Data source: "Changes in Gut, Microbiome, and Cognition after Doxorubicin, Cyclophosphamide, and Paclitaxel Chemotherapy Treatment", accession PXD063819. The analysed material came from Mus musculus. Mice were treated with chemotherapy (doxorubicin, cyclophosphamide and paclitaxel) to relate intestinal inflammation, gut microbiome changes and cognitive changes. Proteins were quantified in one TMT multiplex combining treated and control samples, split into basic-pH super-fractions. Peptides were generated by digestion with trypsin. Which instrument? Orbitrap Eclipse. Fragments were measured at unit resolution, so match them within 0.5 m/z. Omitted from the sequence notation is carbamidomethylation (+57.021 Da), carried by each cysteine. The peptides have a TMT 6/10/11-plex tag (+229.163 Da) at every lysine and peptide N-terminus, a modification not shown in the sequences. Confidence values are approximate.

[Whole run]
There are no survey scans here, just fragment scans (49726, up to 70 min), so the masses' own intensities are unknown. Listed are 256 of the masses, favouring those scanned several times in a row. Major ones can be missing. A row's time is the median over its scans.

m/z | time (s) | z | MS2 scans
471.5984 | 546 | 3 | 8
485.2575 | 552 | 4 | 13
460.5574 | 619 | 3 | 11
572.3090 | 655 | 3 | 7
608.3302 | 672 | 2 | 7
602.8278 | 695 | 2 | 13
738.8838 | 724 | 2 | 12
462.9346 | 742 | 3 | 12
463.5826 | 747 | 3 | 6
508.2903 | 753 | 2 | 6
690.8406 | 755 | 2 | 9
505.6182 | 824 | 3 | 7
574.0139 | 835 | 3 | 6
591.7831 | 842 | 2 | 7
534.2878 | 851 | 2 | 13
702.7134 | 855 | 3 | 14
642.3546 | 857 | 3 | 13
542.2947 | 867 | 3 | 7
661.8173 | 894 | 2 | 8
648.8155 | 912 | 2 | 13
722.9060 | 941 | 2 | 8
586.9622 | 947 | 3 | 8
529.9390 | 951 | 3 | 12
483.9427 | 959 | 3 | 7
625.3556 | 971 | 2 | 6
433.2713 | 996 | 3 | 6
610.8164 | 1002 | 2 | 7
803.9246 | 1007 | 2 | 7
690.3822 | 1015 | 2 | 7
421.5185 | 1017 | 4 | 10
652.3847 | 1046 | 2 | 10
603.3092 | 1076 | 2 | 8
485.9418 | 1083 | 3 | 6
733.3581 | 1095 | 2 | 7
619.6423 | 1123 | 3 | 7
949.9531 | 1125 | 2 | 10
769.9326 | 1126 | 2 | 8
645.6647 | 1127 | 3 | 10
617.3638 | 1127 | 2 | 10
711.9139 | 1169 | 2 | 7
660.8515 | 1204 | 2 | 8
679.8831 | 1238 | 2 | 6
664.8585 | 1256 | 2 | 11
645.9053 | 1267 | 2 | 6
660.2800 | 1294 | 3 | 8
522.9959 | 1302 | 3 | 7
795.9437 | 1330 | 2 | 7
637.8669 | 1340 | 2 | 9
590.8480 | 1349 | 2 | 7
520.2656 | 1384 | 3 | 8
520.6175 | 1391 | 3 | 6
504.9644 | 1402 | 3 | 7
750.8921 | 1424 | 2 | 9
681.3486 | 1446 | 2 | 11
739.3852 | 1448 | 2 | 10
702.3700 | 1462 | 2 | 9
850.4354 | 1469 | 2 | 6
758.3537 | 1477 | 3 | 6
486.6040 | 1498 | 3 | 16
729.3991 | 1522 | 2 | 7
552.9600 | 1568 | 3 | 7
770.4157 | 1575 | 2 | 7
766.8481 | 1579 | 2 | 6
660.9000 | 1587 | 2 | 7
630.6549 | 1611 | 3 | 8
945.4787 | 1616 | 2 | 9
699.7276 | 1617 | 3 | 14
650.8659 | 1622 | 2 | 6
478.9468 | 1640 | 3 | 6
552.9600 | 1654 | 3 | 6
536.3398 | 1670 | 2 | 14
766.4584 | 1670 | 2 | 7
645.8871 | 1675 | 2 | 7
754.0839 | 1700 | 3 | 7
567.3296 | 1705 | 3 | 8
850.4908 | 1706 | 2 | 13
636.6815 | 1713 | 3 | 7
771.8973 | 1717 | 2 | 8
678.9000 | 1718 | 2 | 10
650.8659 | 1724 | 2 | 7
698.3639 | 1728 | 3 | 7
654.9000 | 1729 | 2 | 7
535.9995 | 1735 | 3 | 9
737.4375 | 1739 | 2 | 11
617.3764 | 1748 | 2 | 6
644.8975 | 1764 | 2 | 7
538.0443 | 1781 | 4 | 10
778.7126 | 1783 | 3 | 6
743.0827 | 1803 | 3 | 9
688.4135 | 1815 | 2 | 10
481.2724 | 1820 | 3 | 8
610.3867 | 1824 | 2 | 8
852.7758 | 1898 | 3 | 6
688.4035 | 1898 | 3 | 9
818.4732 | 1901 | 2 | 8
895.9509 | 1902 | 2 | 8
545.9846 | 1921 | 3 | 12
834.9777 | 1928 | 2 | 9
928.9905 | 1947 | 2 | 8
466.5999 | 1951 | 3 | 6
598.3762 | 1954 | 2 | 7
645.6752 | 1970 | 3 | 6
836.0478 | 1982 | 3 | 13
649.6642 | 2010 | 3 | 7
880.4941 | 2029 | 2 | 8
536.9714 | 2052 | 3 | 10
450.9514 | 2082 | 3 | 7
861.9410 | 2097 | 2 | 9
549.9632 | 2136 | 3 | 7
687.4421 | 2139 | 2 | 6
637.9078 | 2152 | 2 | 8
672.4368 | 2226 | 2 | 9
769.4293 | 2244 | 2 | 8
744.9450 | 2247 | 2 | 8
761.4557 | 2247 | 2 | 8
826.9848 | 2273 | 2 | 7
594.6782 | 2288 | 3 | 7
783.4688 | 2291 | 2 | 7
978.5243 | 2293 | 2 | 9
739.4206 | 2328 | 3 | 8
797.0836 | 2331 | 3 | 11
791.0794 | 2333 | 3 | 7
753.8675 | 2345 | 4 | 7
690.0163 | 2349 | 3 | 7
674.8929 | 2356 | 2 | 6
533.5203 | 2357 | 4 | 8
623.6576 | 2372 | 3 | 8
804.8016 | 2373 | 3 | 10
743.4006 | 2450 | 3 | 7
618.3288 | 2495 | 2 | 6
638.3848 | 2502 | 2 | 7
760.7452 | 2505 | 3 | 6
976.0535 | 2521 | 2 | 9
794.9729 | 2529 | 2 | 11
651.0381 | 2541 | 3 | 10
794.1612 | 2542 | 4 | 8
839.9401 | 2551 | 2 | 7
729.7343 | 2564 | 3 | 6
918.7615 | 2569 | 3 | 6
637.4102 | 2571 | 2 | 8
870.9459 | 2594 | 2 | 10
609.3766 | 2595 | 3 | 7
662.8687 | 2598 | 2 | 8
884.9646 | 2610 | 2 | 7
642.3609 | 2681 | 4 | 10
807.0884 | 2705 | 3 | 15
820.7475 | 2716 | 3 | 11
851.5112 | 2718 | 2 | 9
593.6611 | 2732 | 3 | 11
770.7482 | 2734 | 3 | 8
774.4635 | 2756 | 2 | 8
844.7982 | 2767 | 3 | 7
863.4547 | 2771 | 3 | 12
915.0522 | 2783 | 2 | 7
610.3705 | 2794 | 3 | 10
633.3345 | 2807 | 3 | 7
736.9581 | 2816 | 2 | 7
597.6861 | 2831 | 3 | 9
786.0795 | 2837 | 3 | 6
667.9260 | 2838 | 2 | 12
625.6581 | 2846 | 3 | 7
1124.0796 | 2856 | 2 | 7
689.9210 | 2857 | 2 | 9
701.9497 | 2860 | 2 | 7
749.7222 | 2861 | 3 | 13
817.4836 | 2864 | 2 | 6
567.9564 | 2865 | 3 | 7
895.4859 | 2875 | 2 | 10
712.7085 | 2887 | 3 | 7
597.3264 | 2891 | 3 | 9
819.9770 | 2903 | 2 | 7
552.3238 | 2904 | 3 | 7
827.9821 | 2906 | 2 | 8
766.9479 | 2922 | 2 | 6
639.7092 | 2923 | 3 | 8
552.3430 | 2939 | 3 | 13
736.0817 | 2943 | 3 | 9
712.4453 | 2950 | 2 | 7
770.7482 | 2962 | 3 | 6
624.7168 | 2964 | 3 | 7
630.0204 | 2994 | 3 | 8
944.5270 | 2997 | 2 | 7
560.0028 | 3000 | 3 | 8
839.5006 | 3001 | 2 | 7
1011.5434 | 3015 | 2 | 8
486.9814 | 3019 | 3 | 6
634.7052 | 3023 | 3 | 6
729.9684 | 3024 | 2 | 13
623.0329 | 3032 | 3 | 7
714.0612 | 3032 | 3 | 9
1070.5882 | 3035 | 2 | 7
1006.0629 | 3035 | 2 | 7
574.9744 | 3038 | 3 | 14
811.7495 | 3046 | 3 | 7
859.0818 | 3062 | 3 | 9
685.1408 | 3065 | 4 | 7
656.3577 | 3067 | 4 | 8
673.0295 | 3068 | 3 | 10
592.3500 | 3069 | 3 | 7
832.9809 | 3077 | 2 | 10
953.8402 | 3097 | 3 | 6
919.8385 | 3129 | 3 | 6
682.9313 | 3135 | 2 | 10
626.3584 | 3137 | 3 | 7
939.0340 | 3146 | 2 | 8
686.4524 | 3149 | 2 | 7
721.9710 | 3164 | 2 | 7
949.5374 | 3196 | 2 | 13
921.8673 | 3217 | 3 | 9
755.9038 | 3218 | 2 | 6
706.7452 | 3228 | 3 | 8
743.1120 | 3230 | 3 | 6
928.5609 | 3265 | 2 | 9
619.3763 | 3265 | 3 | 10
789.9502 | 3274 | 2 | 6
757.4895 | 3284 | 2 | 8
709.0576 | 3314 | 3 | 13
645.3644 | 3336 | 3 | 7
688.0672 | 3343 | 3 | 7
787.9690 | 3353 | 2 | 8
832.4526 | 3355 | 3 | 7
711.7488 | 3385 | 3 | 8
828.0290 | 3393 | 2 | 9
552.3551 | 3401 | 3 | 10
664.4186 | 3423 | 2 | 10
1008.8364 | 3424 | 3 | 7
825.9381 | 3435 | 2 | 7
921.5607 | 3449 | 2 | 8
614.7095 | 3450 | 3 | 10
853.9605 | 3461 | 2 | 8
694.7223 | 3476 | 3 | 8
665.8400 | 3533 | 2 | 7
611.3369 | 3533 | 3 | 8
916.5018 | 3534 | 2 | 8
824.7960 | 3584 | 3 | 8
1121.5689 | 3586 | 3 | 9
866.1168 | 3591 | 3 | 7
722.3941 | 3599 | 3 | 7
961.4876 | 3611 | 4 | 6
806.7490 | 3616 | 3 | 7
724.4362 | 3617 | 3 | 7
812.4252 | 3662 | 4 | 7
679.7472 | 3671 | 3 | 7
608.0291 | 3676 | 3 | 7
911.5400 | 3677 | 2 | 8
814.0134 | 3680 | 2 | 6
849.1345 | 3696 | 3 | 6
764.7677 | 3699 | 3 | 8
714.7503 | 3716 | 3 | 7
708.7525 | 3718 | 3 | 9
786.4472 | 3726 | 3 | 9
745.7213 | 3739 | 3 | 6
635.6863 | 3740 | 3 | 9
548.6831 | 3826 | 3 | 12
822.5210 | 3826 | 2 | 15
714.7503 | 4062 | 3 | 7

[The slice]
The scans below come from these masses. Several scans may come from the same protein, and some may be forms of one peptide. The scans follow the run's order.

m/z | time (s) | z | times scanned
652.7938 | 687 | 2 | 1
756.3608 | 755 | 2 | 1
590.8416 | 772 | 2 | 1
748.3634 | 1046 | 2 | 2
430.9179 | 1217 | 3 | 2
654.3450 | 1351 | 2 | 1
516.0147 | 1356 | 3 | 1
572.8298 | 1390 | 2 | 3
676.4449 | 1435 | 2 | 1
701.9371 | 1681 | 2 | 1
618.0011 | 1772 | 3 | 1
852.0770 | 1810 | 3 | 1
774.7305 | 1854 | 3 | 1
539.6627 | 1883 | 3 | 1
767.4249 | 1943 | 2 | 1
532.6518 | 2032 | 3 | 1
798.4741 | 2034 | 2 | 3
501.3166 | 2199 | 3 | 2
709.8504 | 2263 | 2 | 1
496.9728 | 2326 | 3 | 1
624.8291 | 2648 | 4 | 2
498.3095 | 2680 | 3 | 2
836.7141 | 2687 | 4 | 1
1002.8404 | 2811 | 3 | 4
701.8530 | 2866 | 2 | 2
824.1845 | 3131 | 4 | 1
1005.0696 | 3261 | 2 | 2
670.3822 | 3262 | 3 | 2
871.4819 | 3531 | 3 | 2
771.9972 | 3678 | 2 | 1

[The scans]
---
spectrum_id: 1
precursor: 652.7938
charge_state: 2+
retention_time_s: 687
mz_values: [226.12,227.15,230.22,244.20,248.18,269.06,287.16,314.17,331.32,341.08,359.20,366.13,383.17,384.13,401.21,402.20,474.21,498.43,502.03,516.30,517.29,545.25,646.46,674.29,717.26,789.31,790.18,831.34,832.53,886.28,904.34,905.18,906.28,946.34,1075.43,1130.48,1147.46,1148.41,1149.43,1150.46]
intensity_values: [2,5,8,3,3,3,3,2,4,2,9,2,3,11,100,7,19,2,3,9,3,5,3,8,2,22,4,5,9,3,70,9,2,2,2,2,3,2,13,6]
Interpreted peaks: 401.21 [y3 +PER], 516.30 [y4 +D], 831.34 [y7 +AED], 946.34 [y8 +D], 359.20 [b1 +E], 474.21 [b2 +D], 545.25 [b3 +A], 674.29 [b4 +E], 789.31 [b5 +D], 904.34 [b6 +D], 1130.48 [b8 +PE], 287.16 [y2-17], 383.17 [y3-18], 384.13 [y3-17], 886.28 [b6-18], 331.32 [a1], 402.20 [y3 13C], 790.18 [b5 13C], 905.18 [b6 13C]
Suggested sequence: EDAEDDPER
Est. probability: 0.99
Protein: Nuclear pore complex protein Nup107 (Nup107, Q8BH74)

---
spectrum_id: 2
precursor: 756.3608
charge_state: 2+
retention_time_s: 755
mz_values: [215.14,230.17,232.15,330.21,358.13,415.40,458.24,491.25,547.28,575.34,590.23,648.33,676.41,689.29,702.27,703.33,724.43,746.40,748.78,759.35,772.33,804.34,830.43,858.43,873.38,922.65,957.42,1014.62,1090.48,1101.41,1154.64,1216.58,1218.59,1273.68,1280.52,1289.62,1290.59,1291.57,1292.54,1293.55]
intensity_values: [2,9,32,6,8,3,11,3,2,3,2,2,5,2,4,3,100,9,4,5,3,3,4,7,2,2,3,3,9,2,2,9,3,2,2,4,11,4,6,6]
Interpreted peaks: 232.15 [y2 +GR], 491.25 [y5 +GSD], 590.23 [y6 +V], 689.29 [y7 +V], 358.13 [b1 +Q], 415.40 [b2 +G], 575.34 [b3 +C], 676.41 [b4 +T], 922.65 [b6 +M(+15.99)V], 1280.52 [b10], 215.14 [y2-17], 547.28 [a3], 648.33 [a4]
Suggested sequence: QGCTM(+15.99)VVGSDGR
Est. probability: 0.99
Protein: Phosphoglucomutase-like protein 5 (Pgm5, Q8BZF8)

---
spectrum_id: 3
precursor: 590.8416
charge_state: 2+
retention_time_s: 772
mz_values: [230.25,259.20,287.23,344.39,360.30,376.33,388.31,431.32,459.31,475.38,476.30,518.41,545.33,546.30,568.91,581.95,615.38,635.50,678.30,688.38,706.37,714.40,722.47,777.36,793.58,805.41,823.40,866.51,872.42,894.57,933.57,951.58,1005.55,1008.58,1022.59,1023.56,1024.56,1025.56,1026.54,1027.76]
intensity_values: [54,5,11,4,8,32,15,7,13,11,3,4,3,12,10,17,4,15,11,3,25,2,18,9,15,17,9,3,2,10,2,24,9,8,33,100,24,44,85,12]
Interpreted peaks: 376.33 [y1 +K], 475.38 [y2 +V], 635.50 [y3 +C], 722.47 [y4 +S], 793.58 [y5 +A], 894.57 [y6 +T], 287.23 [b1 +G], 388.31 [b2 +T], 459.31 [b3 +A], 546.30 [b4 +S], 706.37 [b5 +C], 805.41 [b6 +V], 688.38 [b5-18], 259.20 [a1], 360.30 [a2], 431.32 [a3], 518.41 [a4], 581.95 [precursor-18^2], 476.30 [y2 13C]
Suggested sequence: GTASCVK
Est. probability: 0.99
Protein: Mucin-13 (Muc13, P19467)

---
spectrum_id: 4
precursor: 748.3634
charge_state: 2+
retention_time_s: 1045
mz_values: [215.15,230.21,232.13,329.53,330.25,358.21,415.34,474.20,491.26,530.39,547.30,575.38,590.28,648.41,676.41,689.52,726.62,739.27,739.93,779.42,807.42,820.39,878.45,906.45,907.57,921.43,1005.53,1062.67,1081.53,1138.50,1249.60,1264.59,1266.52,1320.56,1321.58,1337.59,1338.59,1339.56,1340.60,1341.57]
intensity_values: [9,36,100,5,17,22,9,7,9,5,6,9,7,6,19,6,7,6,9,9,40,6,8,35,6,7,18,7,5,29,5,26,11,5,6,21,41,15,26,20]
Compared with scan 2, this peptide measures about 15.99 Da lighter. The peaks in common include scan 2's b1, b2, b3, b4, y2, y5, y6 and y7. Moved by the same mass: scan 2's b6 to 906.45, b10 to 1264.59.
Interpreted peaks: 232.13 [y2 +GR], 491.26 [y5 +GSD], 590.28 [y6 +V], 689.52 [y7 +V], 820.39 [y8 +M], 921.43 [y9 +T], 1081.53 [y10 +C], 1138.50 [y11 +G], 358.21 [b1 +Q], 415.34 [b2 +G], 575.38 [b3 +C], 676.41 [b4 +T], 807.42 [b5 +M], 906.45 [b6 +V], 1005.53 [b7 +V], 1062.67 [b8 +G], 1264.59 [b10 +SD], 1321.58 [b11 +G], 215.15 [y2-17], 474.20 [y5-17], 330.25 [a1], 547.30 [a3], 648.41 [a4], 779.42 [a5], 878.45 [a6], 907.57 [b6 13C]
Suggested sequence: QGCTMVVGSDGR
Est. probability: 0.99
Protein: Phosphoglucomutase-like protein 5 (Pgm5, Q8BZF8)

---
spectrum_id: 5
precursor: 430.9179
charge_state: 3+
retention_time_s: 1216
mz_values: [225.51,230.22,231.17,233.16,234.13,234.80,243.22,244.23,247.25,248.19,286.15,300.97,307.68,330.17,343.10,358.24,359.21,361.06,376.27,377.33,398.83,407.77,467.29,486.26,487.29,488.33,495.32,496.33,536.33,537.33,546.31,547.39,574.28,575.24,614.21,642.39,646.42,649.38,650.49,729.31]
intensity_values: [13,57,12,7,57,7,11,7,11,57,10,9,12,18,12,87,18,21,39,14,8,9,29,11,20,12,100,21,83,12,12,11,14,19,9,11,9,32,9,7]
Interpreted peaks: 376.27 [y1 +K], 649.38 [y3 +CL], 398.83 [y4^2 +F], 358.24 [b2 +GA], 495.32 [b3 +H], 248.19 [b3^2], 642.39 [b4 +F], 467.29 [y5^2 or a3], 359.21 [b2 13C], 377.33 [y1 13C], 496.33 [b3 13C], 650.49 [y3 13C]
Suggested sequence: GAHFCLK
Est. probability: 0.60

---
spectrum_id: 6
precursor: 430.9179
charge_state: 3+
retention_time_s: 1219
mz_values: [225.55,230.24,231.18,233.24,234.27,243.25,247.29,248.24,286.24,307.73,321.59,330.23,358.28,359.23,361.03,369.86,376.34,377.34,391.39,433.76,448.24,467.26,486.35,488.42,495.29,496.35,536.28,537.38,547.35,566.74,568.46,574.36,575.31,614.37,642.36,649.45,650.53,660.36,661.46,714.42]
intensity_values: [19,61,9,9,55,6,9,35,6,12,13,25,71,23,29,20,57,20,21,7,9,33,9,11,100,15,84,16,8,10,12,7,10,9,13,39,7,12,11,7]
Interpreted peaks: 376.34 [y1 +K], 649.45 [y3 +CL], 358.28 [b2 +GA], 495.29 [b3 +H], 248.24 [b3^2], 642.36 [b4 +F], 321.59 [b4^2], 330.23 [a2], 467.26 [y5^2 or a3], 359.23 [b2 13C], 377.34 [y1 13C], 496.35 [b3 13C], 650.53 [y3 13C]
Suggested sequence: GAHFCLK
Est. probability: 0.60

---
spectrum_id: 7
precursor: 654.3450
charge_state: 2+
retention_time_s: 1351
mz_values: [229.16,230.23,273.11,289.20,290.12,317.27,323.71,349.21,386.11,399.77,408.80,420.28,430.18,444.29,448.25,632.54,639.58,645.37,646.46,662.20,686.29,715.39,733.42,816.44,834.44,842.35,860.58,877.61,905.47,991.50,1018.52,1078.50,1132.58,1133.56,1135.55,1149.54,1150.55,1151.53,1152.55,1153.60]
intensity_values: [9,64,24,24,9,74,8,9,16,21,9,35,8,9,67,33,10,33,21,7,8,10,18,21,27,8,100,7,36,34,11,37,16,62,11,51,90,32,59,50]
Interpreted peaks: 290.12 [y2 +DR], 662.20 [y6], 860.58 [y8 +PT], 991.50 [y9 +M], 317.27 [b1 +S], 448.25 [b2 +M], 733.42 [b5 +PTS], 834.44 [b6 +T], 905.47 [b7 +A], 1018.52 [b8 +L], 1133.56 [b9 +D], 273.11 [y2-17], 842.35 [y8-18], 430.18 [b2-18], 715.39 [b5-18], 816.44 [b6-18], 289.20 [a1], 420.28 [a2], 877.61 [a7], 645.37 [precursor-18^2]
Suggested sequence: SMPTSTALDR
Est. probability: 0.99
Protein: Phosphoglucomutase-like protein 5 (Pgm5, Q8BZF8)

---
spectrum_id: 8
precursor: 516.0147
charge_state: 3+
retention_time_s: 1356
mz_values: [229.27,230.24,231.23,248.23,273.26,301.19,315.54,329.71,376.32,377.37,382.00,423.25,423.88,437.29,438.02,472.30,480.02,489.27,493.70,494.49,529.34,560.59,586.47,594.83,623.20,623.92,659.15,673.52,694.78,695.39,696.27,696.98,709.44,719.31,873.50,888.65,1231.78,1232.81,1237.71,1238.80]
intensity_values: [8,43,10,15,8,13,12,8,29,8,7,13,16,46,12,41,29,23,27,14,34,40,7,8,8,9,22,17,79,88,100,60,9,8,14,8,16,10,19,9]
Interpreted peaks: 376.32 [y1 +K], 489.27 [y2 +L], 560.59 [y3 +A], 673.52 [y4 +I], 888.65 [y6 +SQ], 623.92 [y7^2 +K], 301.19 [b1 +A], 329.71 [b2^2 +K], 873.50 [b4 +SQ], 437.29 [b4^2], 493.70 [b5^2 +I], 529.34 [b6^2 +A], 472.30 [y2-17], 273.26 [a1], 377.37 [y1 13C]
Suggested sequence: AKSQIALK
Est. probability: 0.99
Protein: Malate dehydrogenase, cytoplasmic (Mdh1, P14152)

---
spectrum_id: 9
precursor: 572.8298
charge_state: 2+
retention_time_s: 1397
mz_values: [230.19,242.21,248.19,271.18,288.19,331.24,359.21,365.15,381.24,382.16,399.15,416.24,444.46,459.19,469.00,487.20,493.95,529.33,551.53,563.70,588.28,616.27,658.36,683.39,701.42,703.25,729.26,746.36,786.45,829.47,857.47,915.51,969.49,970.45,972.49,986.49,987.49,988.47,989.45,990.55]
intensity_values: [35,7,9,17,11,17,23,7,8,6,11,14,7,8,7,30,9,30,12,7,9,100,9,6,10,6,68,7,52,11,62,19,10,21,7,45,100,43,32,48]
Interpreted peaks: 288.19 [y2 +IR], 416.24 [y3 +Q], 487.20 [y4 +A], 616.27 [y5 +E], 786.45 [y7 +AV], 359.21 [b1 +E], 529.33 [b3 +AV], 658.36 [b4 +E], 729.26 [b5 +A], 857.47 [b6 +Q], 970.45 [b7 +I], 271.18 [y2-17], 399.15 [y3-17], 331.24 [a1], 701.42 [a5], 829.47 [a6], 563.70 [precursor-18^2]
Suggested sequence: EAVEAQIR
Est. probability: 0.65
Alternative assignments: EGAELQLR, probability 0.25
The evidence is split between these peptides.

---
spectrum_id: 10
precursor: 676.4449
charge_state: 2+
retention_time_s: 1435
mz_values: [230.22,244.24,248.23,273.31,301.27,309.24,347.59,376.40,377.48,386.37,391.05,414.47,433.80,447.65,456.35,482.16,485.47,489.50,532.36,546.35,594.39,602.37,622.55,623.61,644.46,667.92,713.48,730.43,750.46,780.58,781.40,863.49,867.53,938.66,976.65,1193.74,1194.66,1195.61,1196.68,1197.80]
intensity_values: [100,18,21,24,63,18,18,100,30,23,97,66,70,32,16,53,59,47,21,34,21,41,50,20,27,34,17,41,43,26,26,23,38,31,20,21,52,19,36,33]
Interpreted peaks: 376.40 [y1 +K], 489.50 [y2 +I], 602.37 [y3 +L], 730.43 [y4 +Q], 867.53 [y5 +H], 938.66 [y6 +A], 301.27 [b1 +A], 414.47 [b2 +I], 485.47 [b3 +A], 622.55 [b4 +H], 750.46 [b5 +Q], 863.49 [b6 +L], 976.65 [b7 +I], 713.48 [y4-17], 273.31 [a1], 386.37 [a2], 594.39 [a4], 667.92 [precursor-18^2], 377.48 [y1 13C], 623.61 [b4 13C]
Suggested sequence: AIAHQLIK
Est. probability: 0.99
Protein: NAD-capped RNA hydrolase NUDT12 (Nudt12, Q9DCN1)

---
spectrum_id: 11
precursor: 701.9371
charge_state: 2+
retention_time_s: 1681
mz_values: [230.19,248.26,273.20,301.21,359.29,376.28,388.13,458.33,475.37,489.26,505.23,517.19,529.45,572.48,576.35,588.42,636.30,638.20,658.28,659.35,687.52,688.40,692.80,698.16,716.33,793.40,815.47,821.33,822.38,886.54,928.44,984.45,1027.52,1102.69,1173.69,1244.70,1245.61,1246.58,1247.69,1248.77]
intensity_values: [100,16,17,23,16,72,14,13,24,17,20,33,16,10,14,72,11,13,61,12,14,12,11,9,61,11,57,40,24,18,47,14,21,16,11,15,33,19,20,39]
Interpreted peaks: 376.28 [y1 +K], 475.37 [y2 +V], 588.42 [y3 +L], 687.52 [y4 +V], 886.54 [y6 +AQ], 1102.69 [y8 +SE], 301.21 [b1 +A], 388.13 [b2 +S], 517.19 [b3 +E], 716.33 [b5 +AQ], 928.44 [b7 +VL], 1027.52 [b8 +V], 359.29 [y1-17], 458.33 [y2-17], 273.20 [a1], 489.26 [a3], 815.47 [y5 or b6], 692.80 [precursor-18^2]
Suggested sequence: ASEAQVLVK
Est. probability: 0.99
Protein: Integrin alpha-L (Itgal, P24063)

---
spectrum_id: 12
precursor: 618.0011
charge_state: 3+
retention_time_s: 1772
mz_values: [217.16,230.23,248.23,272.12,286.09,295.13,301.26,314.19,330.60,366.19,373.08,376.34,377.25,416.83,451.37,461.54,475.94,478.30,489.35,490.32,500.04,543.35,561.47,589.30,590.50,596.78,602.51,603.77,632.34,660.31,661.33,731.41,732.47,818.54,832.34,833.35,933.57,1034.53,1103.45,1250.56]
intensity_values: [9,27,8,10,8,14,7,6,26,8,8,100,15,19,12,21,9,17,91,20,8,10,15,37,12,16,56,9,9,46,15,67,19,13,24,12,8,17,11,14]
Interpreted peaks: 376.34 [y1 +K], 489.35 [y2 +L], 602.51 [y3 +L], 818.54 [y5 +SE], 933.57 [y6 +D], 596.78 [y9^2 +ATS], 301.26 [b1 +A], 589.30 [b3 +CQ], 295.13 [b3^2], 660.31 [b4 +A], 832.34 [b6 +AT], 416.83 [b6^2], 1034.53 [b8 +SD], 1250.56 [b10 +SE], 451.37 [b7-18^2], 366.19 [y4^2 or b5^2], 561.47 [y8^2 or b9^2], 632.34 [y10^2 or a4], 731.41 [b5 or y4], 377.25 [y1 13C], 490.32 [y2 13C], 590.50 [b3 13C], 661.33 [b4 13C], 833.35 [b6 13C]
Suggested sequence: ACQAATSDSELLK
Est. probability: 0.99
Protein: Talin-2 (Tln2, Q71LX4)

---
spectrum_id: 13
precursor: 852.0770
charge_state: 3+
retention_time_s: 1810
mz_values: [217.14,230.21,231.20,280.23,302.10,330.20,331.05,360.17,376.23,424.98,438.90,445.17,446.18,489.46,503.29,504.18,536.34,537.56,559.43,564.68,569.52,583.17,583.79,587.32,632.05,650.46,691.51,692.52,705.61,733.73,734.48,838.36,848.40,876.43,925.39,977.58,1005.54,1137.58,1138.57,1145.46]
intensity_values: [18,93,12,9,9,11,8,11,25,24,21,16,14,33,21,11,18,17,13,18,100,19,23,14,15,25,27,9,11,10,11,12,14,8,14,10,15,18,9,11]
Interpreted peaks: 376.23 [y1 +K], 536.34 [y2 +C], 650.46 [y3 +N], 838.36 [y5 +GM], 925.39 [y6 +S], 1145.46 [y8 +GY], 587.32 [b1 +K], 876.43 [b3 +CE], 438.90 [b3^2], 1005.54 [b4 +E], 503.29 [b4^2], 583.79 [b5^2 +C], 632.05 [b6^2 +P], 705.61 [b7^2 +F], 733.73 [b8^2 +G], 559.43 [a1], 848.40 [a3], 1137.58 [a5]
Suggested sequence: KCEECPFGYSGMNCK
Est. probability: 0.99
Protein: Mucin-13 (Muc13, P19467)

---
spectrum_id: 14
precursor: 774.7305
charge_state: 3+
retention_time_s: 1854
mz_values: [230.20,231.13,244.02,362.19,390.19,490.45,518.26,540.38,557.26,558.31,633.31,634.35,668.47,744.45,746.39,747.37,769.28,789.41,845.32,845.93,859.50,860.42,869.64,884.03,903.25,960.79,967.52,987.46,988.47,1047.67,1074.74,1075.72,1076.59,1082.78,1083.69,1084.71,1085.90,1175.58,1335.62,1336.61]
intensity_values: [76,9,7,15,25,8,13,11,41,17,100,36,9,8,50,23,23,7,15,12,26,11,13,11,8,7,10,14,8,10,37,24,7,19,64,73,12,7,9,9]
Interpreted peaks: 557.26 [y5], 1175.58 [y8 +TCK], 1335.62 [y9 +C], 668.47 [y9^2], 789.41 [y11^2 +LQ], 845.32 [y12^2 +I], 903.25 [y13^2 +D], 390.19 [b1 +C], 518.26 [b2 +Q], 633.31 [b3 +D], 746.39 [b4 +I], 859.50 [b5 +L], 987.46 [b6 +Q], 960.79 [b12^2], 540.38 [y5-17], 362.19 [a1], 1074.74 [b14^2 or y7], 558.31 [y5 13C], 634.35 [b3 13C], 747.37 [b4 13C], 860.42 [b5 13C], 988.47 [b6 13C], 1336.61 [y9 13C]
Suggested sequence: CQDILQCTCKPGLDR
Est. probability: 0.99
Protein: Mucin-13 (Muc13, P19467)

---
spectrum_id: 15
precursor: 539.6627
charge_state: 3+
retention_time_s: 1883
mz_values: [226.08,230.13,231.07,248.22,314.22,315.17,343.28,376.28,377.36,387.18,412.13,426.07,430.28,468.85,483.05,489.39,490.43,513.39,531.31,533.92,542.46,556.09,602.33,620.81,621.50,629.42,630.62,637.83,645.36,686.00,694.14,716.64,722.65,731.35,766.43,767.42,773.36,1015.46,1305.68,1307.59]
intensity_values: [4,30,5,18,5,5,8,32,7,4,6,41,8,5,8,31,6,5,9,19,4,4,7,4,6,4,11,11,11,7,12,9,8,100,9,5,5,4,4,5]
Interpreted peaks: 376.28 [y1 +K], 489.39 [y2 +L], 602.33 [y3 +I], 716.64 [y4 +N], 637.83 [y9^2], 343.28 [b1 +L], 430.28 [b2 +S], 531.31 [b3 +T], 645.36 [b4 +N], 773.36 [b5 +Q], 387.18 [b5^2], 1015.46 [b7 +QN], 621.50 [b9^2 +IL], 513.39 [b3-18], 315.17 [a1], 533.92 [precursor-18^3], 377.36 [y1 13C], 490.43 [y2 13C]
Suggested sequence: LSTNQQNILK
Est. probability: 0.99
Protein: Transmembrane protein 33 (Tmem33, Q9CR67)

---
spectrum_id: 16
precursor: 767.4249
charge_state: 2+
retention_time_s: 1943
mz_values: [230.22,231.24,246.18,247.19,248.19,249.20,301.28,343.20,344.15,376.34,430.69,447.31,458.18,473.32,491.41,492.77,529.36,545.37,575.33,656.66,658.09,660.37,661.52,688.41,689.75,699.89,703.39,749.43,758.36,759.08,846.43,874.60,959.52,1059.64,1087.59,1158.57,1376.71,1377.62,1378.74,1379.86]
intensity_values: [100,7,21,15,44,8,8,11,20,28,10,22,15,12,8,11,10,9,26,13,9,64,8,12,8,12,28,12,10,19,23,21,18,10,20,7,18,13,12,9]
Interpreted peaks: 376.34 [y1 +K], 447.31 [y2 +A], 575.33 [y3 +Q], 688.41 [y4 +L], 874.60 [y5 +W], 344.15 [b1 +N], 458.18 [b2 +N], 545.37 [b3 +S], 660.37 [b4 +D], 846.43 [b5 +W], 959.52 [b6 +L], 1087.59 [b7 +Q], 1158.57 [b8 +A], 1059.64 [y7-17], 758.36 [precursor-18^2], 661.52 [b4 13C]
Suggested sequence: NNSDWLQAK
Est. probability: 0.99
Protein: NAD-capped RNA hydrolase NUDT12 (Nudt12, Q9DCN1)

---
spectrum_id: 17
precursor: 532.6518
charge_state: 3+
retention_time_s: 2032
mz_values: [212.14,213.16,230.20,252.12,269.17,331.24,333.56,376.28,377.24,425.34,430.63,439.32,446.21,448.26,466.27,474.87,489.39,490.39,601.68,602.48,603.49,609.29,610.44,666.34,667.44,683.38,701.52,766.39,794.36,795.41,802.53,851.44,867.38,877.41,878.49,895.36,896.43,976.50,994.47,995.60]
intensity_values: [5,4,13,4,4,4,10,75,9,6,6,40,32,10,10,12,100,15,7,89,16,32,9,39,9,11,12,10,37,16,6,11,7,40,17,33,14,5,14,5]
Interpreted peaks: 376.28 [y1 +K], 489.39 [y2 +I], 602.48 [y3 +I], 701.52 [y4 +V], 802.53 [y5 +T], 466.27 [y6^2 +Q], 331.24 [b1 +T], 446.21 [b2 +D], 609.29 [b3 +Y], 666.34 [b4 +G], 794.36 [b5 +Q], 895.36 [b6 +T], 448.26 [b6^2], 994.47 [b7 +V], 877.41 [b6-18], 439.32 [b6-18^2], 976.50 [b7-18], 766.39 [a5], 377.24 [y1 13C], 490.39 [y2 13C], 603.49 [y3 13C], 610.44 [b3 13C], 667.44 [b4 13C], 795.41 [b5 13C], 878.49 [b6-18 13C], 896.43 [b6 13C], 995.60 [b7 13C]
Suggested sequence: TDYGQTVIIK
Est. probability: 0.99
Protein: Mucin-13 (Muc13, P19467)

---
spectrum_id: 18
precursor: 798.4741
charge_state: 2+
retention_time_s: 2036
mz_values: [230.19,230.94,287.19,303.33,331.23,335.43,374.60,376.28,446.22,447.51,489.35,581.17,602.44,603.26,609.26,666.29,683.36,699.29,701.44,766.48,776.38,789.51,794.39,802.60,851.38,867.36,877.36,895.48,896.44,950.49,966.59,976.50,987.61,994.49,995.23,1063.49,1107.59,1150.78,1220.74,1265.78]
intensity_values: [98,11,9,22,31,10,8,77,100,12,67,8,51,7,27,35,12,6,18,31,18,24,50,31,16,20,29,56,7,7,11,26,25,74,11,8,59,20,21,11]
Same neutral mass as scan 17, at another charge and at about the same time. Recurring here: that scan's b5, b6, b7, y1, y2, y3, y4 and y5.
Interpreted peaks: 376.28 [y1 +K], 489.35 [y2 +I], 602.44 [y3 +I], 701.44 [y4 +V], 802.60 [y5 +T], 987.61 [y7 +GQ], 1150.78 [y8 +Y], 1265.78 [y9 +D], 331.23 [b1 +T], 446.22 [b2 +D], 609.26 [b3 +Y], 666.29 [b4 +G], 794.39 [b5 +Q], 895.48 [b6 +T], 994.49 [b7 +V], 1107.59 [b8 +I], 1220.74 [b9 +I], 776.38 [b5-18], 877.36 [b6-18], 976.50 [b7-18], 303.33 [a1], 581.17 [a3], 789.51 [precursor-18^2], 603.26 [y3 13C], 896.44 [b6 13C]
Suggested sequence: TDYGQTVIIK
Est. probability: 0.99
Protein: Mucin-13 (Muc13, P19467)

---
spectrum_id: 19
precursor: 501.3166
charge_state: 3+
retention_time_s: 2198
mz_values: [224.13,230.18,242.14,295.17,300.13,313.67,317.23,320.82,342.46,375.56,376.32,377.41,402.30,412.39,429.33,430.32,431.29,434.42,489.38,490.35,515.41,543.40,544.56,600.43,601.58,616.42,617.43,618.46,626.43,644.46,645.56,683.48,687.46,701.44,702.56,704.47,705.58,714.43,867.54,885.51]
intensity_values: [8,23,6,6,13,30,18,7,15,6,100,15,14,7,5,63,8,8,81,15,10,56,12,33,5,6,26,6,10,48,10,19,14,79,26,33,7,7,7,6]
Interpreted peaks: 376.32 [y1 +K], 489.38 [y2 +L], 617.43 [y3 +Q], 704.47 [y4 +S], 317.23 [b1 +S], 430.32 [b2 +L], 543.40 [b3 +L], 644.46 [b4 +T], 701.44 [b5 +G], 885.51 [b7 +PS], 600.43 [y3-17], 687.46 [y4-17], 412.39 [b2-18], 626.43 [b4-18], 683.48 [b5-18], 342.46 [b5-18^2], 867.54 [b7-18], 434.42 [b7-18^2], 402.30 [a2], 515.41 [a3], 616.42 [a4], 377.41 [y1 13C], 431.29 [b2 13C], 490.35 [y2 13C], 544.56 [b3 13C], 601.58 [y3-17 13C], 618.46 [y3 13C], 645.56 [b4 13C], 702.56 [b5 13C], 705.58 [y4 13C]
Suggested sequence: SLLTGPSQLK
Est. probability: 0.99
Protein: Phosphoglucomutase-like protein 5 (Pgm5, Q8BZF8)

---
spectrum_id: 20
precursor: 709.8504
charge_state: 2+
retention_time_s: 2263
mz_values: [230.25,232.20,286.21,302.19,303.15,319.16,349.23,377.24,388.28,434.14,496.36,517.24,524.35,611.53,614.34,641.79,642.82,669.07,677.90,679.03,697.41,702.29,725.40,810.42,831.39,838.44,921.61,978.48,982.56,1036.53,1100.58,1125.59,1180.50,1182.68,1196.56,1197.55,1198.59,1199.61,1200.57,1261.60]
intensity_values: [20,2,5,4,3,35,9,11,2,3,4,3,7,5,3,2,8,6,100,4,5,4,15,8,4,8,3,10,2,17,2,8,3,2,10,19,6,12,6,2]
Interpreted peaks: 232.20 [y2 +GR], 319.16 [y3 +S], 434.14 [y4 +D], 377.24 [b1 +F], 524.35 [b2 +F], 725.40 [b4 +SN], 838.44 [b5 +L], 1100.58 [b7 +M(+15.99)D], 302.19 [y3-17], 349.23 [a1], 496.36 [a2], 697.41 [a4], 810.42 [a5]
Suggested sequence: FFSNLM(+15.99)DSGR
Est. probability: 0.99
Protein: Phosphoglucomutase-like protein 5 (Pgm5, Q8BZF8)

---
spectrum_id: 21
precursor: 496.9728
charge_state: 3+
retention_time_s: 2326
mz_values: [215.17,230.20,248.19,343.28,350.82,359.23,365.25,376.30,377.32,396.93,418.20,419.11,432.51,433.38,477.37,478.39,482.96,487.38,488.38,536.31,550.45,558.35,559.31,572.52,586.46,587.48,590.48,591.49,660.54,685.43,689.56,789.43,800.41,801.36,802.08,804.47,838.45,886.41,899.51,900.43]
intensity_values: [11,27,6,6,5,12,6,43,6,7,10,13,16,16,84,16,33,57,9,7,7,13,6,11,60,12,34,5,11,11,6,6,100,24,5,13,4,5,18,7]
Interpreted peaks: 376.30 [y1 +K], 477.37 [y2 +T], 590.48 [y3 +L], 689.56 [y4 +V], 804.47 [y5 +D], 359.23 [b1 +E], 487.38 [b2 +Q], 586.46 [b3 +V], 685.43 [b4 +V], 343.28 [b4^2], 800.41 [b5 +D], 899.51 [b6 +V], 558.35 [a3], 377.32 [y1 13C], 478.39 [y2 13C], 488.38 [b2 13C], 587.48 [b3 13C], 591.49 [y3 13C], 801.36 [b5 13C], 900.43 [b6 13C]
Suggested sequence: EQVVDVLTK
Est. probability: 0.99
Protein: NAD-capped RNA hydrolase NUDT12 (Nudt12, Q9DCN1)

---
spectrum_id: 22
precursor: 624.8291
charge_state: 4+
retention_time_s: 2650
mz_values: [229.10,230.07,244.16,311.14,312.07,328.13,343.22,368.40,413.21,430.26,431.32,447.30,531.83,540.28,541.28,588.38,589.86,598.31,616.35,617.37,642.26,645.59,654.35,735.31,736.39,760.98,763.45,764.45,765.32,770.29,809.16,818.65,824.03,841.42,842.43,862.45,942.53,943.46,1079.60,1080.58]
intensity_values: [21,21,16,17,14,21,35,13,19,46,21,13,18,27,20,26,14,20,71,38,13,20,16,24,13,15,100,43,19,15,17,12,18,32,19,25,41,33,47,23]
Interpreted peaks: 413.21 [y3 +THR], 541.28 [y4 +Q], 642.26 [y5 +T], 770.29 [y6 +Q], 841.42 [y7 +A], 942.53 [y8 +T], 1079.60 [y9 +H], 540.28 [y9^2], 589.86 [y10^2 +V], 654.35 [y11^2 +E], 760.98 [y13^2 +NV], 343.22 [b1 +I], 430.26 [b2 +S], 616.35 [b3 +W], 763.45 [b4 +F], 862.45 [b5 +V], 598.31 [b3-18], 588.38 [a3], 617.37 [b3 13C], 764.45 [b4 13C], 842.43 [y7 13C], 1080.58 [y9 13C]
Suggested sequence: ISWFVNNVEVHTAQTQTHR
Est. probability: 0.99
Protein: Immunoglobulin heavy constant gamma 2B (Ighg2b, P01867) (or a close relative)

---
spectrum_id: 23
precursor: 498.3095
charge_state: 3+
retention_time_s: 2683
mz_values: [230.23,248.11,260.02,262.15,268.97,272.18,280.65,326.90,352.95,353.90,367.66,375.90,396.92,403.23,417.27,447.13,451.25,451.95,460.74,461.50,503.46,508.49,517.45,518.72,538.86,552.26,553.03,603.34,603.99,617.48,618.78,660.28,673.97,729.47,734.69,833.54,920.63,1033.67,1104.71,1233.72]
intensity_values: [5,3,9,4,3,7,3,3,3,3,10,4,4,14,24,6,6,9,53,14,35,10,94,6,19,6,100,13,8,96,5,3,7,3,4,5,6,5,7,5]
Interpreted peaks: 260.02 [y2 +LQ], 660.28 [y6], 367.66 [b2^2 +KF], 833.54 [b3 +V], 417.27 [b3^2], 920.63 [b4 +S], 460.74 [b4^2], 1033.67 [b5 +L], 517.45 [b5^2], 1104.71 [b6 +A], 553.03 [b6^2], 1233.72 [b7 +E], 617.48 [b7^2], 673.97 [b8^2 +L], 451.95 [b4-18^2], 508.49 [b5-18^2]
Suggested sequence: KFVSLAELQ
Est. probability: 0.99
Protein: Epoxide hydrolase 1 (Ephx1, Q9D379)

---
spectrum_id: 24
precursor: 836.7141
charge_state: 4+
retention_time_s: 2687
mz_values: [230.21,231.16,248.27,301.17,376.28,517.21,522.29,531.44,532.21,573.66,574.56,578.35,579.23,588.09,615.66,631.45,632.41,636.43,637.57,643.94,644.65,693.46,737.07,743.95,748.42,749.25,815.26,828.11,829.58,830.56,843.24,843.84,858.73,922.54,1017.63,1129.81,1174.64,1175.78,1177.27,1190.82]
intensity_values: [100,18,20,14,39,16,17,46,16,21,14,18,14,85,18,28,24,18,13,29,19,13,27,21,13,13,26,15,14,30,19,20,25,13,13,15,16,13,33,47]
Interpreted peaks: 376.28 [y1 +K], 631.45 [y4 +PSA], 615.66 [y8^2], 643.94 [y9^2 +G], 737.07 [y10^2 +W], 858.73 [y12^2 +GW], 531.44 [b5^2], 1174.64 [b6 +L], 588.09 [b6^2], 636.43 [b7^2 +P], 815.26 [b10^2 +LED], 843.84 [b11^2 +G], 1175.78 [b6 13C]
Suggested sequence: DKEETLPLEDGWWGPGSKPSAK
Est. probability: 0.90
Protein: Epoxide hydrolase 1 (Ephx1, Q9D379)

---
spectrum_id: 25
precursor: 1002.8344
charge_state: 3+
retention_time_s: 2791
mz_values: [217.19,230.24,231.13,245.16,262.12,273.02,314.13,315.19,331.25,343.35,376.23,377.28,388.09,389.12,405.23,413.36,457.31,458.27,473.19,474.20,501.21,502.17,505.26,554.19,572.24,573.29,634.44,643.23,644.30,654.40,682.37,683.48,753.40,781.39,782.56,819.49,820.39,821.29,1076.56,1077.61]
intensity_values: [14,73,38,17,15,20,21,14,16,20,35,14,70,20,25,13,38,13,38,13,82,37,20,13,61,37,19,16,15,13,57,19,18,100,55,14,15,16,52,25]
Interpreted peaks: 376.23 [y1 +K], 505.26 [y2 +E], 634.44 [y3 +E], 819.49 [y5 +NA], 1076.56 [y7 +PC], 343.35 [b1 +L], 457.31 [b2 +N], 682.37 [b4 +PQ], 781.39 [b5 +V], 654.40 [a4], 458.27 [b2 13C], 683.48 [b4 13C], 782.56 [b5 13C], 1077.61 [y7 13C]
Suggested sequence: LNPQVPFCVAVTCSQPCNAEEK
Est. probability: 0.90
Protein: Mucin-13 (Muc13, P19467)

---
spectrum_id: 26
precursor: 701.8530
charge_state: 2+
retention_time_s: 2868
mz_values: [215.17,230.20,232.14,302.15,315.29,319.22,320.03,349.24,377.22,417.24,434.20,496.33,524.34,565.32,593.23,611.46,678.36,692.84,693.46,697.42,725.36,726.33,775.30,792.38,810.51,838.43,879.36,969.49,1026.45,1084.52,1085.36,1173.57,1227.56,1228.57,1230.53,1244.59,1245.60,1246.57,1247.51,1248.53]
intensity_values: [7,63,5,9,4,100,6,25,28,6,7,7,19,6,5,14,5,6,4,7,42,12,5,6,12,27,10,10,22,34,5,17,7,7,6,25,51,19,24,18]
Relative to scan 20, the neutral mass is about 15.99 Da lighter. Recurring here: scan 20's b1, b2, b4, b5, y2, y3 and y4. Shifted by that mass: scan 20's b7 to 1084.52.
Interpreted peaks: 232.14 [y2 +GR], 319.22 [y3 +S], 434.20 [y4 +D], 565.32 [y5 +M], 678.36 [y6 +L], 792.38 [y7 +N], 879.36 [y8 +S], 1026.45 [y9 +F], 377.22 [b1 +F], 524.34 [b2 +F], 611.46 [b3 +S], 725.36 [b4 +N], 838.43 [b5 +L], 969.49 [b6 +M], 1084.52 [b7 +D], 1228.57 [b9 +SG], 215.17 [y2-17], 302.15 [y3-17], 417.24 [y4-17], 775.30 [y7-17], 593.23 [b3-18], 349.24 [a1], 496.33 [a2], 697.42 [a4], 810.51 [a5], 692.84 [precursor-18^2], 726.33 [b4 13C], 1085.36 [b7 13C]
Suggested sequence: FFSNLMDSGR
Est. probability: 0.99
Protein: Phosphoglucomutase-like protein 5 (Pgm5, Q8BZF8)

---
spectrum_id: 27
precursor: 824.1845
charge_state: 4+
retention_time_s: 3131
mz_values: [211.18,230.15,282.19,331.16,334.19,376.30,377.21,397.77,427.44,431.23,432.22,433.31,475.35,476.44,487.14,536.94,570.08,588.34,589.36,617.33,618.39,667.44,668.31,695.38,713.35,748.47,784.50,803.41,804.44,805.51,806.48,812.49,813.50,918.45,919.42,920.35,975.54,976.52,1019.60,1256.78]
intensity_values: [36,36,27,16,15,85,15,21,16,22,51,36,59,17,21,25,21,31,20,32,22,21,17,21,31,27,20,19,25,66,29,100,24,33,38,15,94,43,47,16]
Interpreted peaks: 376.30 [y1 +K], 475.35 [y2 +V], 588.34 [y3 +L], 748.47 [y4 +C], 805.51 [y5 +G], 918.45 [y6 +L], 1019.60 [y7 +T], 331.16 [b1 +T], 432.22 [b2 +T], 713.35 [b5 +PPS], 812.49 [b6 +V], 975.54 [b7 +Y], 536.94 [b8^2 +P], 1256.78 [b10 +LA], 695.38 [b5-18], 784.50 [a6], 377.21 [y1 13C], 476.44 [y2 13C], 806.48 [y5 13C], 813.50 [b6 13C], 976.52 [b7 13C]
Suggested sequence: TTPPSVYPLAPGCGDTTGSSVTLGCLVK
Est. probability: 0.90
Protein: Immunoglobulin heavy constant gamma 2B (Ighg2b, P01867)

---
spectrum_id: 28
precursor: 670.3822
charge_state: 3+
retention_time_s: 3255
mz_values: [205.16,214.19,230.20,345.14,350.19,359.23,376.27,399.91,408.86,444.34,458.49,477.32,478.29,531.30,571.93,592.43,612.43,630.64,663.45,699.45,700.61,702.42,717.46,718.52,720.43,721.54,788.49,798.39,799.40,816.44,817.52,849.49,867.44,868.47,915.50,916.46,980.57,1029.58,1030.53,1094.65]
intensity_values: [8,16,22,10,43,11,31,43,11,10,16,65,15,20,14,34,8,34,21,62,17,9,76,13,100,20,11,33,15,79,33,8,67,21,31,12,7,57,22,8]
Interpreted peaks: 376.27 [y1 +K], 477.32 [y2 +T], 592.43 [y3 +D], 663.45 [y4 +A], 720.43 [y5 +G], 867.44 [y6 +F], 980.57 [y7 +I], 1094.65 [y8 +N], 345.14 [b1 +D], 444.34 [b2 +V], 531.30 [b3 +S], 717.46 [b5 +VS], 816.44 [b6 +V], 408.86 [b6^2], 915.50 [b7 +V], 458.49 [b7^2], 1029.58 [b8 +N], 571.93 [b9^2 +I], 702.42 [y5-18], 849.49 [y6-18], 612.43 [b4-18], 788.49 [a6], 359.23 [y1-17 or b5^2], 478.29 [y2 13C], 718.52 [b5 13C], 721.54 [y5 13C], 868.47 [y6 13C], 916.46 [b7 13C], 1030.53 [b8 13C]
Suggested sequence: DVSVSVVNIFGADTK
Est. probability: 0.99
Protein: Mucin-13 (Muc13, P19467)

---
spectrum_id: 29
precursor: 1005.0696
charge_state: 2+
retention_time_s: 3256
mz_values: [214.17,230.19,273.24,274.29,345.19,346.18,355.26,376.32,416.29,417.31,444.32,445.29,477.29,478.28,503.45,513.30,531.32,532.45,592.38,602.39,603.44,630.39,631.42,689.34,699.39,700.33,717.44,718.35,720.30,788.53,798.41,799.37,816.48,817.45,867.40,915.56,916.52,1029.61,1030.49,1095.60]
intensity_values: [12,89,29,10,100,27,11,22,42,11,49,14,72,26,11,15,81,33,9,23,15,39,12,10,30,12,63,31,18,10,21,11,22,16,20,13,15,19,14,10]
Same neutral mass as scan 28, at another charge and at about the same time. Shared peaks include scan 28's b6, b7, b8, y1, y2, y3, y5 and y6.
Interpreted peaks: 376.32 [y1 +K], 477.29 [y2 +T], 592.38 [y3 +D], 720.30 [y5 +GA], 867.40 [y6 +F], 345.19 [b1 +D], 444.32 [b2 +V], 531.32 [b3 +S], 630.39 [b4 +V], 717.44 [b5 +S], 816.48 [b6 +V], 915.56 [b7 +V], 1029.61 [b8 +N], 513.30 [b3-18], 699.39 [b5-18], 798.41 [b6-18], 416.29 [a2], 503.45 [a3], 602.39 [a4], 689.34 [a5], 788.53 [a6], 445.29 [b2 13C], 478.28 [y2 13C], 532.45 [b3 13C], 631.42 [b4 13C], 700.33 [b5-18 13C], 718.35 [b5 13C], 799.37 [b6-18 13C], 1030.49 [b8 13C]
Suggested sequence: DVSVSVVNIFGADTK
Est. probability: 0.99
Protein: Mucin-13 (Muc13, P19467)

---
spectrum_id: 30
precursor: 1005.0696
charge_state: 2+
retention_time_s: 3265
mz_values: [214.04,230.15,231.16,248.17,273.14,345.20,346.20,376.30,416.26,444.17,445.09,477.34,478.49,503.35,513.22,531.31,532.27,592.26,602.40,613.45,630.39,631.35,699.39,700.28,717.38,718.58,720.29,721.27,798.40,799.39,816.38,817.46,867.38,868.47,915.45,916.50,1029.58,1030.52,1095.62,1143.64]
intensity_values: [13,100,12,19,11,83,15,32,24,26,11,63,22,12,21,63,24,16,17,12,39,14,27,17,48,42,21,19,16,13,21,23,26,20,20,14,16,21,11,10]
Same precursor as scan 29 and at about the same time. The peaks in common include that scan's b6, b7, b8, y1, y2, y3, y5 and y6.
Interpreted peaks: 376.30 [y1 +K], 477.34 [y2 +T], 592.26 [y3 +D], 720.29 [y5 +GA], 867.38 [y6 +F], 345.20 [b1 +D], 444.17 [b2 +V], 531.31 [b3 +S], 630.39 [b4 +V], 717.38 [b5 +S], 816.38 [b6 +V], 915.45 [b7 +V], 1029.58 [b8 +N], 513.22 [b3-18], 699.39 [b5-18], 798.40 [b6-18], 416.26 [a2], 503.35 [a3], 602.40 [a4], 478.49 [y2 13C], 532.27 [b3 13C], 631.35 [b4 13C], 916.50 [b7 13C]
Suggested sequence: DVSVSVVNIFGADTK
Est. probability: 0.99
Protein: Mucin-13 (Muc13, P19467)

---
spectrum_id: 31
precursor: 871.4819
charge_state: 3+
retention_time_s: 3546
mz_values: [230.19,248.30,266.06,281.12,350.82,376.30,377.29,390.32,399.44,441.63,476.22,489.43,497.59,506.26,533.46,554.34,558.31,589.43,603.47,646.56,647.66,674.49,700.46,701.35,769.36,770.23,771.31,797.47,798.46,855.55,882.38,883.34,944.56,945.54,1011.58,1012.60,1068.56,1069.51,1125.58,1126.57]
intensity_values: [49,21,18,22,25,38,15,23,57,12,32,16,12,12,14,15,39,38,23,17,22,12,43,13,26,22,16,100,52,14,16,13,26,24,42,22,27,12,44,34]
Interpreted peaks: 376.30 [y1 +K], 489.43 [y2 +I], 603.47 [y3 +N], 700.46 [y4 +P], 350.82 [y4^2], 797.47 [y5 +P], 399.44 [y5^2], 944.56 [y6 +F], 390.32 [b1 +C], 558.31 [b3 +PA], 769.36 [b5 +PN], 882.38 [b6 +L], 1011.58 [b7 +E], 506.26 [b7^2], 1068.56 [b8 +G], 1125.58 [b9 +G], 646.56 [b11-18^2], 701.35 [y4 13C], 798.46 [y5 13C], 1012.60 [b7 13C], 1069.51 [b8 13C], 1126.57 [b9 13C]
Suggested sequence: CPAPNLEGGPSVFIFPPNIK
Est. probability: 0.99
Protein: Immunoglobulin heavy constant gamma 2B (Ighg2b, P01867)

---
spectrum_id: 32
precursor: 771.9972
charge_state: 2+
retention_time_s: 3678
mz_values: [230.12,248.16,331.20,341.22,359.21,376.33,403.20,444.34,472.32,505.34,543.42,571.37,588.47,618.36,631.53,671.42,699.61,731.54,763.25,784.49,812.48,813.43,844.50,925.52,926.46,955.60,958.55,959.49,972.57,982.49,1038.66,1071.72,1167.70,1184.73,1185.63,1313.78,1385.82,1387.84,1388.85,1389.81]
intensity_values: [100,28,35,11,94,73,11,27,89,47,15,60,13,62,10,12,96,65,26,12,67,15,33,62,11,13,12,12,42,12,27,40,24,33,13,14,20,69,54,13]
Interpreted peaks: 376.33 [y1 +K], 505.34 [y2 +E], 618.36 [y3 +L], 731.54 [y4 +L], 844.50 [y5 +L], 972.57 [y6 +Q], 1071.72 [y7 +V], 1184.73 [y8 +I], 359.21 [b1 +E], 472.32 [b2 +I], 571.37 [b3 +V], 812.48 [b5 +QL], 925.52 [b6 +L], 1038.66 [b7 +L], 1167.70 [b8 +E], 955.60 [y6-17], 331.20 [a1], 444.34 [a2], 543.42 [a3], 671.42 [a4], 784.49 [a5], 763.25 [precursor-18^2], 813.43 [b5 13C], 926.46 [b6 13C], 1185.63 [y8 13C]
Suggested sequence: EIVQLLLEK
Est. probability: 0.99
Protein: 2-5A-dependent ribonuclease (Rnasel, Q05921)

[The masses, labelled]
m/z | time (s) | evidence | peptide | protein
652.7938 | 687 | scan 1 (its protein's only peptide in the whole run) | EDAEDDPER | Nup107 (rests on one peptide)
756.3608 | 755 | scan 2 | QGCTM(+15.99)VVGSDGR | Pgm5
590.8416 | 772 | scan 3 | GTASCVK | Muc13
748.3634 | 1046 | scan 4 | QGCTMVVGSDGR | Pgm5
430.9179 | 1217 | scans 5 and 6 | GAHFCLK (uncertain) | -
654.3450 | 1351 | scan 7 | SMPTSTALDR | Pgm5
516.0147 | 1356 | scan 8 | AKSQIALK | Mdh1
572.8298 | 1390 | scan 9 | EAVEAQIR (uncertain) | -
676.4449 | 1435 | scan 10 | AIAHQLIK | Nudt12
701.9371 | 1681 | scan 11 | ASEAQVLVK | Itgal
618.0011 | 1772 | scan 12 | ACQAATSDSELLK | Tln2
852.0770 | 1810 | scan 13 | KCEECPFGYSGMNCK | Muc13
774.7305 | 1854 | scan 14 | CQDILQCTCKPGLDR | Muc13
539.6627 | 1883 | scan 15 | LSTNQQNILK | Tmem33
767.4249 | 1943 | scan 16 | NNSDWLQAK | Nudt12
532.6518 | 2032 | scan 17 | TDYGQTVIIK | Muc13
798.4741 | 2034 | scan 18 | TDYGQTVIIK | Muc13
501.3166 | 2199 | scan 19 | SLLTGPSQLK | Pgm5
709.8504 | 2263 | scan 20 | FFSNLM(+15.99)DSGR | Pgm5
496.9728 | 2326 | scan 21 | EQVVDVLTK | Nudt12
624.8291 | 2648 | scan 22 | ISWFVNNVEVHTAQTQTHR | Ighg2b (or a close relative)
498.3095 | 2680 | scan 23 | KFVSLAELQ | Ephx1
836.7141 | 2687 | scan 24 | DKEETLPLEDGWWGPGSKPSAK | Ephx1
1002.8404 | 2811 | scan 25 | LNPQVPFCVAVTCSQPCNAEEK | Muc13
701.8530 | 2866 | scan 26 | FFSNLMDSGR | Pgm5
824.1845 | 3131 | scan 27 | TTPPSVYPLAPGCGDTTGSSVTLGCLVK | Ighg2b
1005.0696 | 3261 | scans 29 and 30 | DVSVSVVNIFGADTK | Muc13
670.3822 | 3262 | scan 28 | DVSVSVVNIFGADTK | Muc13
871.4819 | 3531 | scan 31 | CPAPNLEGGPSVFIFPPNIK | Ighg2b
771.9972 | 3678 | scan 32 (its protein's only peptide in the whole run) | EIVQLLLEK | Rnasel (rests on one peptide)

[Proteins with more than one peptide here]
- Scans 2, 4, 7, 19, 20 and 26: 4 peptides of Phosphoglucomutase-like protein 5 (Pgm5, Q8BZF8). These scans cover residues 58-69, 215-224, 339-348 and 366-375 of its 567 residues.
- Scans 3, 13, 14, 17, 18, 25, 28, 29 and 30: 6 peptides of Mucin-13 (Muc13, P19467). These scans cover residues 244-250, 318-327, 346-360, 402-438 and 465-479 of its 573 residues.
- Scans 10, 16 and 21: 3 peptides of NAD-capped RNA hydrolase NUDT12 (Nudt12, Q9DCN1). These scans cover residues 134-142, 425-433 and 446-453 of its 462 residues.
- Scans 22, 27 and 31: 3 peptides of Immunoglobulin heavy constant gamma 2B (Ighg2b, P01867). These scans cover residues 2-29, 117-136 and 163-181 of its 404 residues. 1 of the peptides could also come from a close relative.
- Scans 23 and 24: 2 peptides of Epoxide hydrolase 1 (Ephx1, Q9D379). These scans cover residues 22-43 and 447-455 of its 455 residues.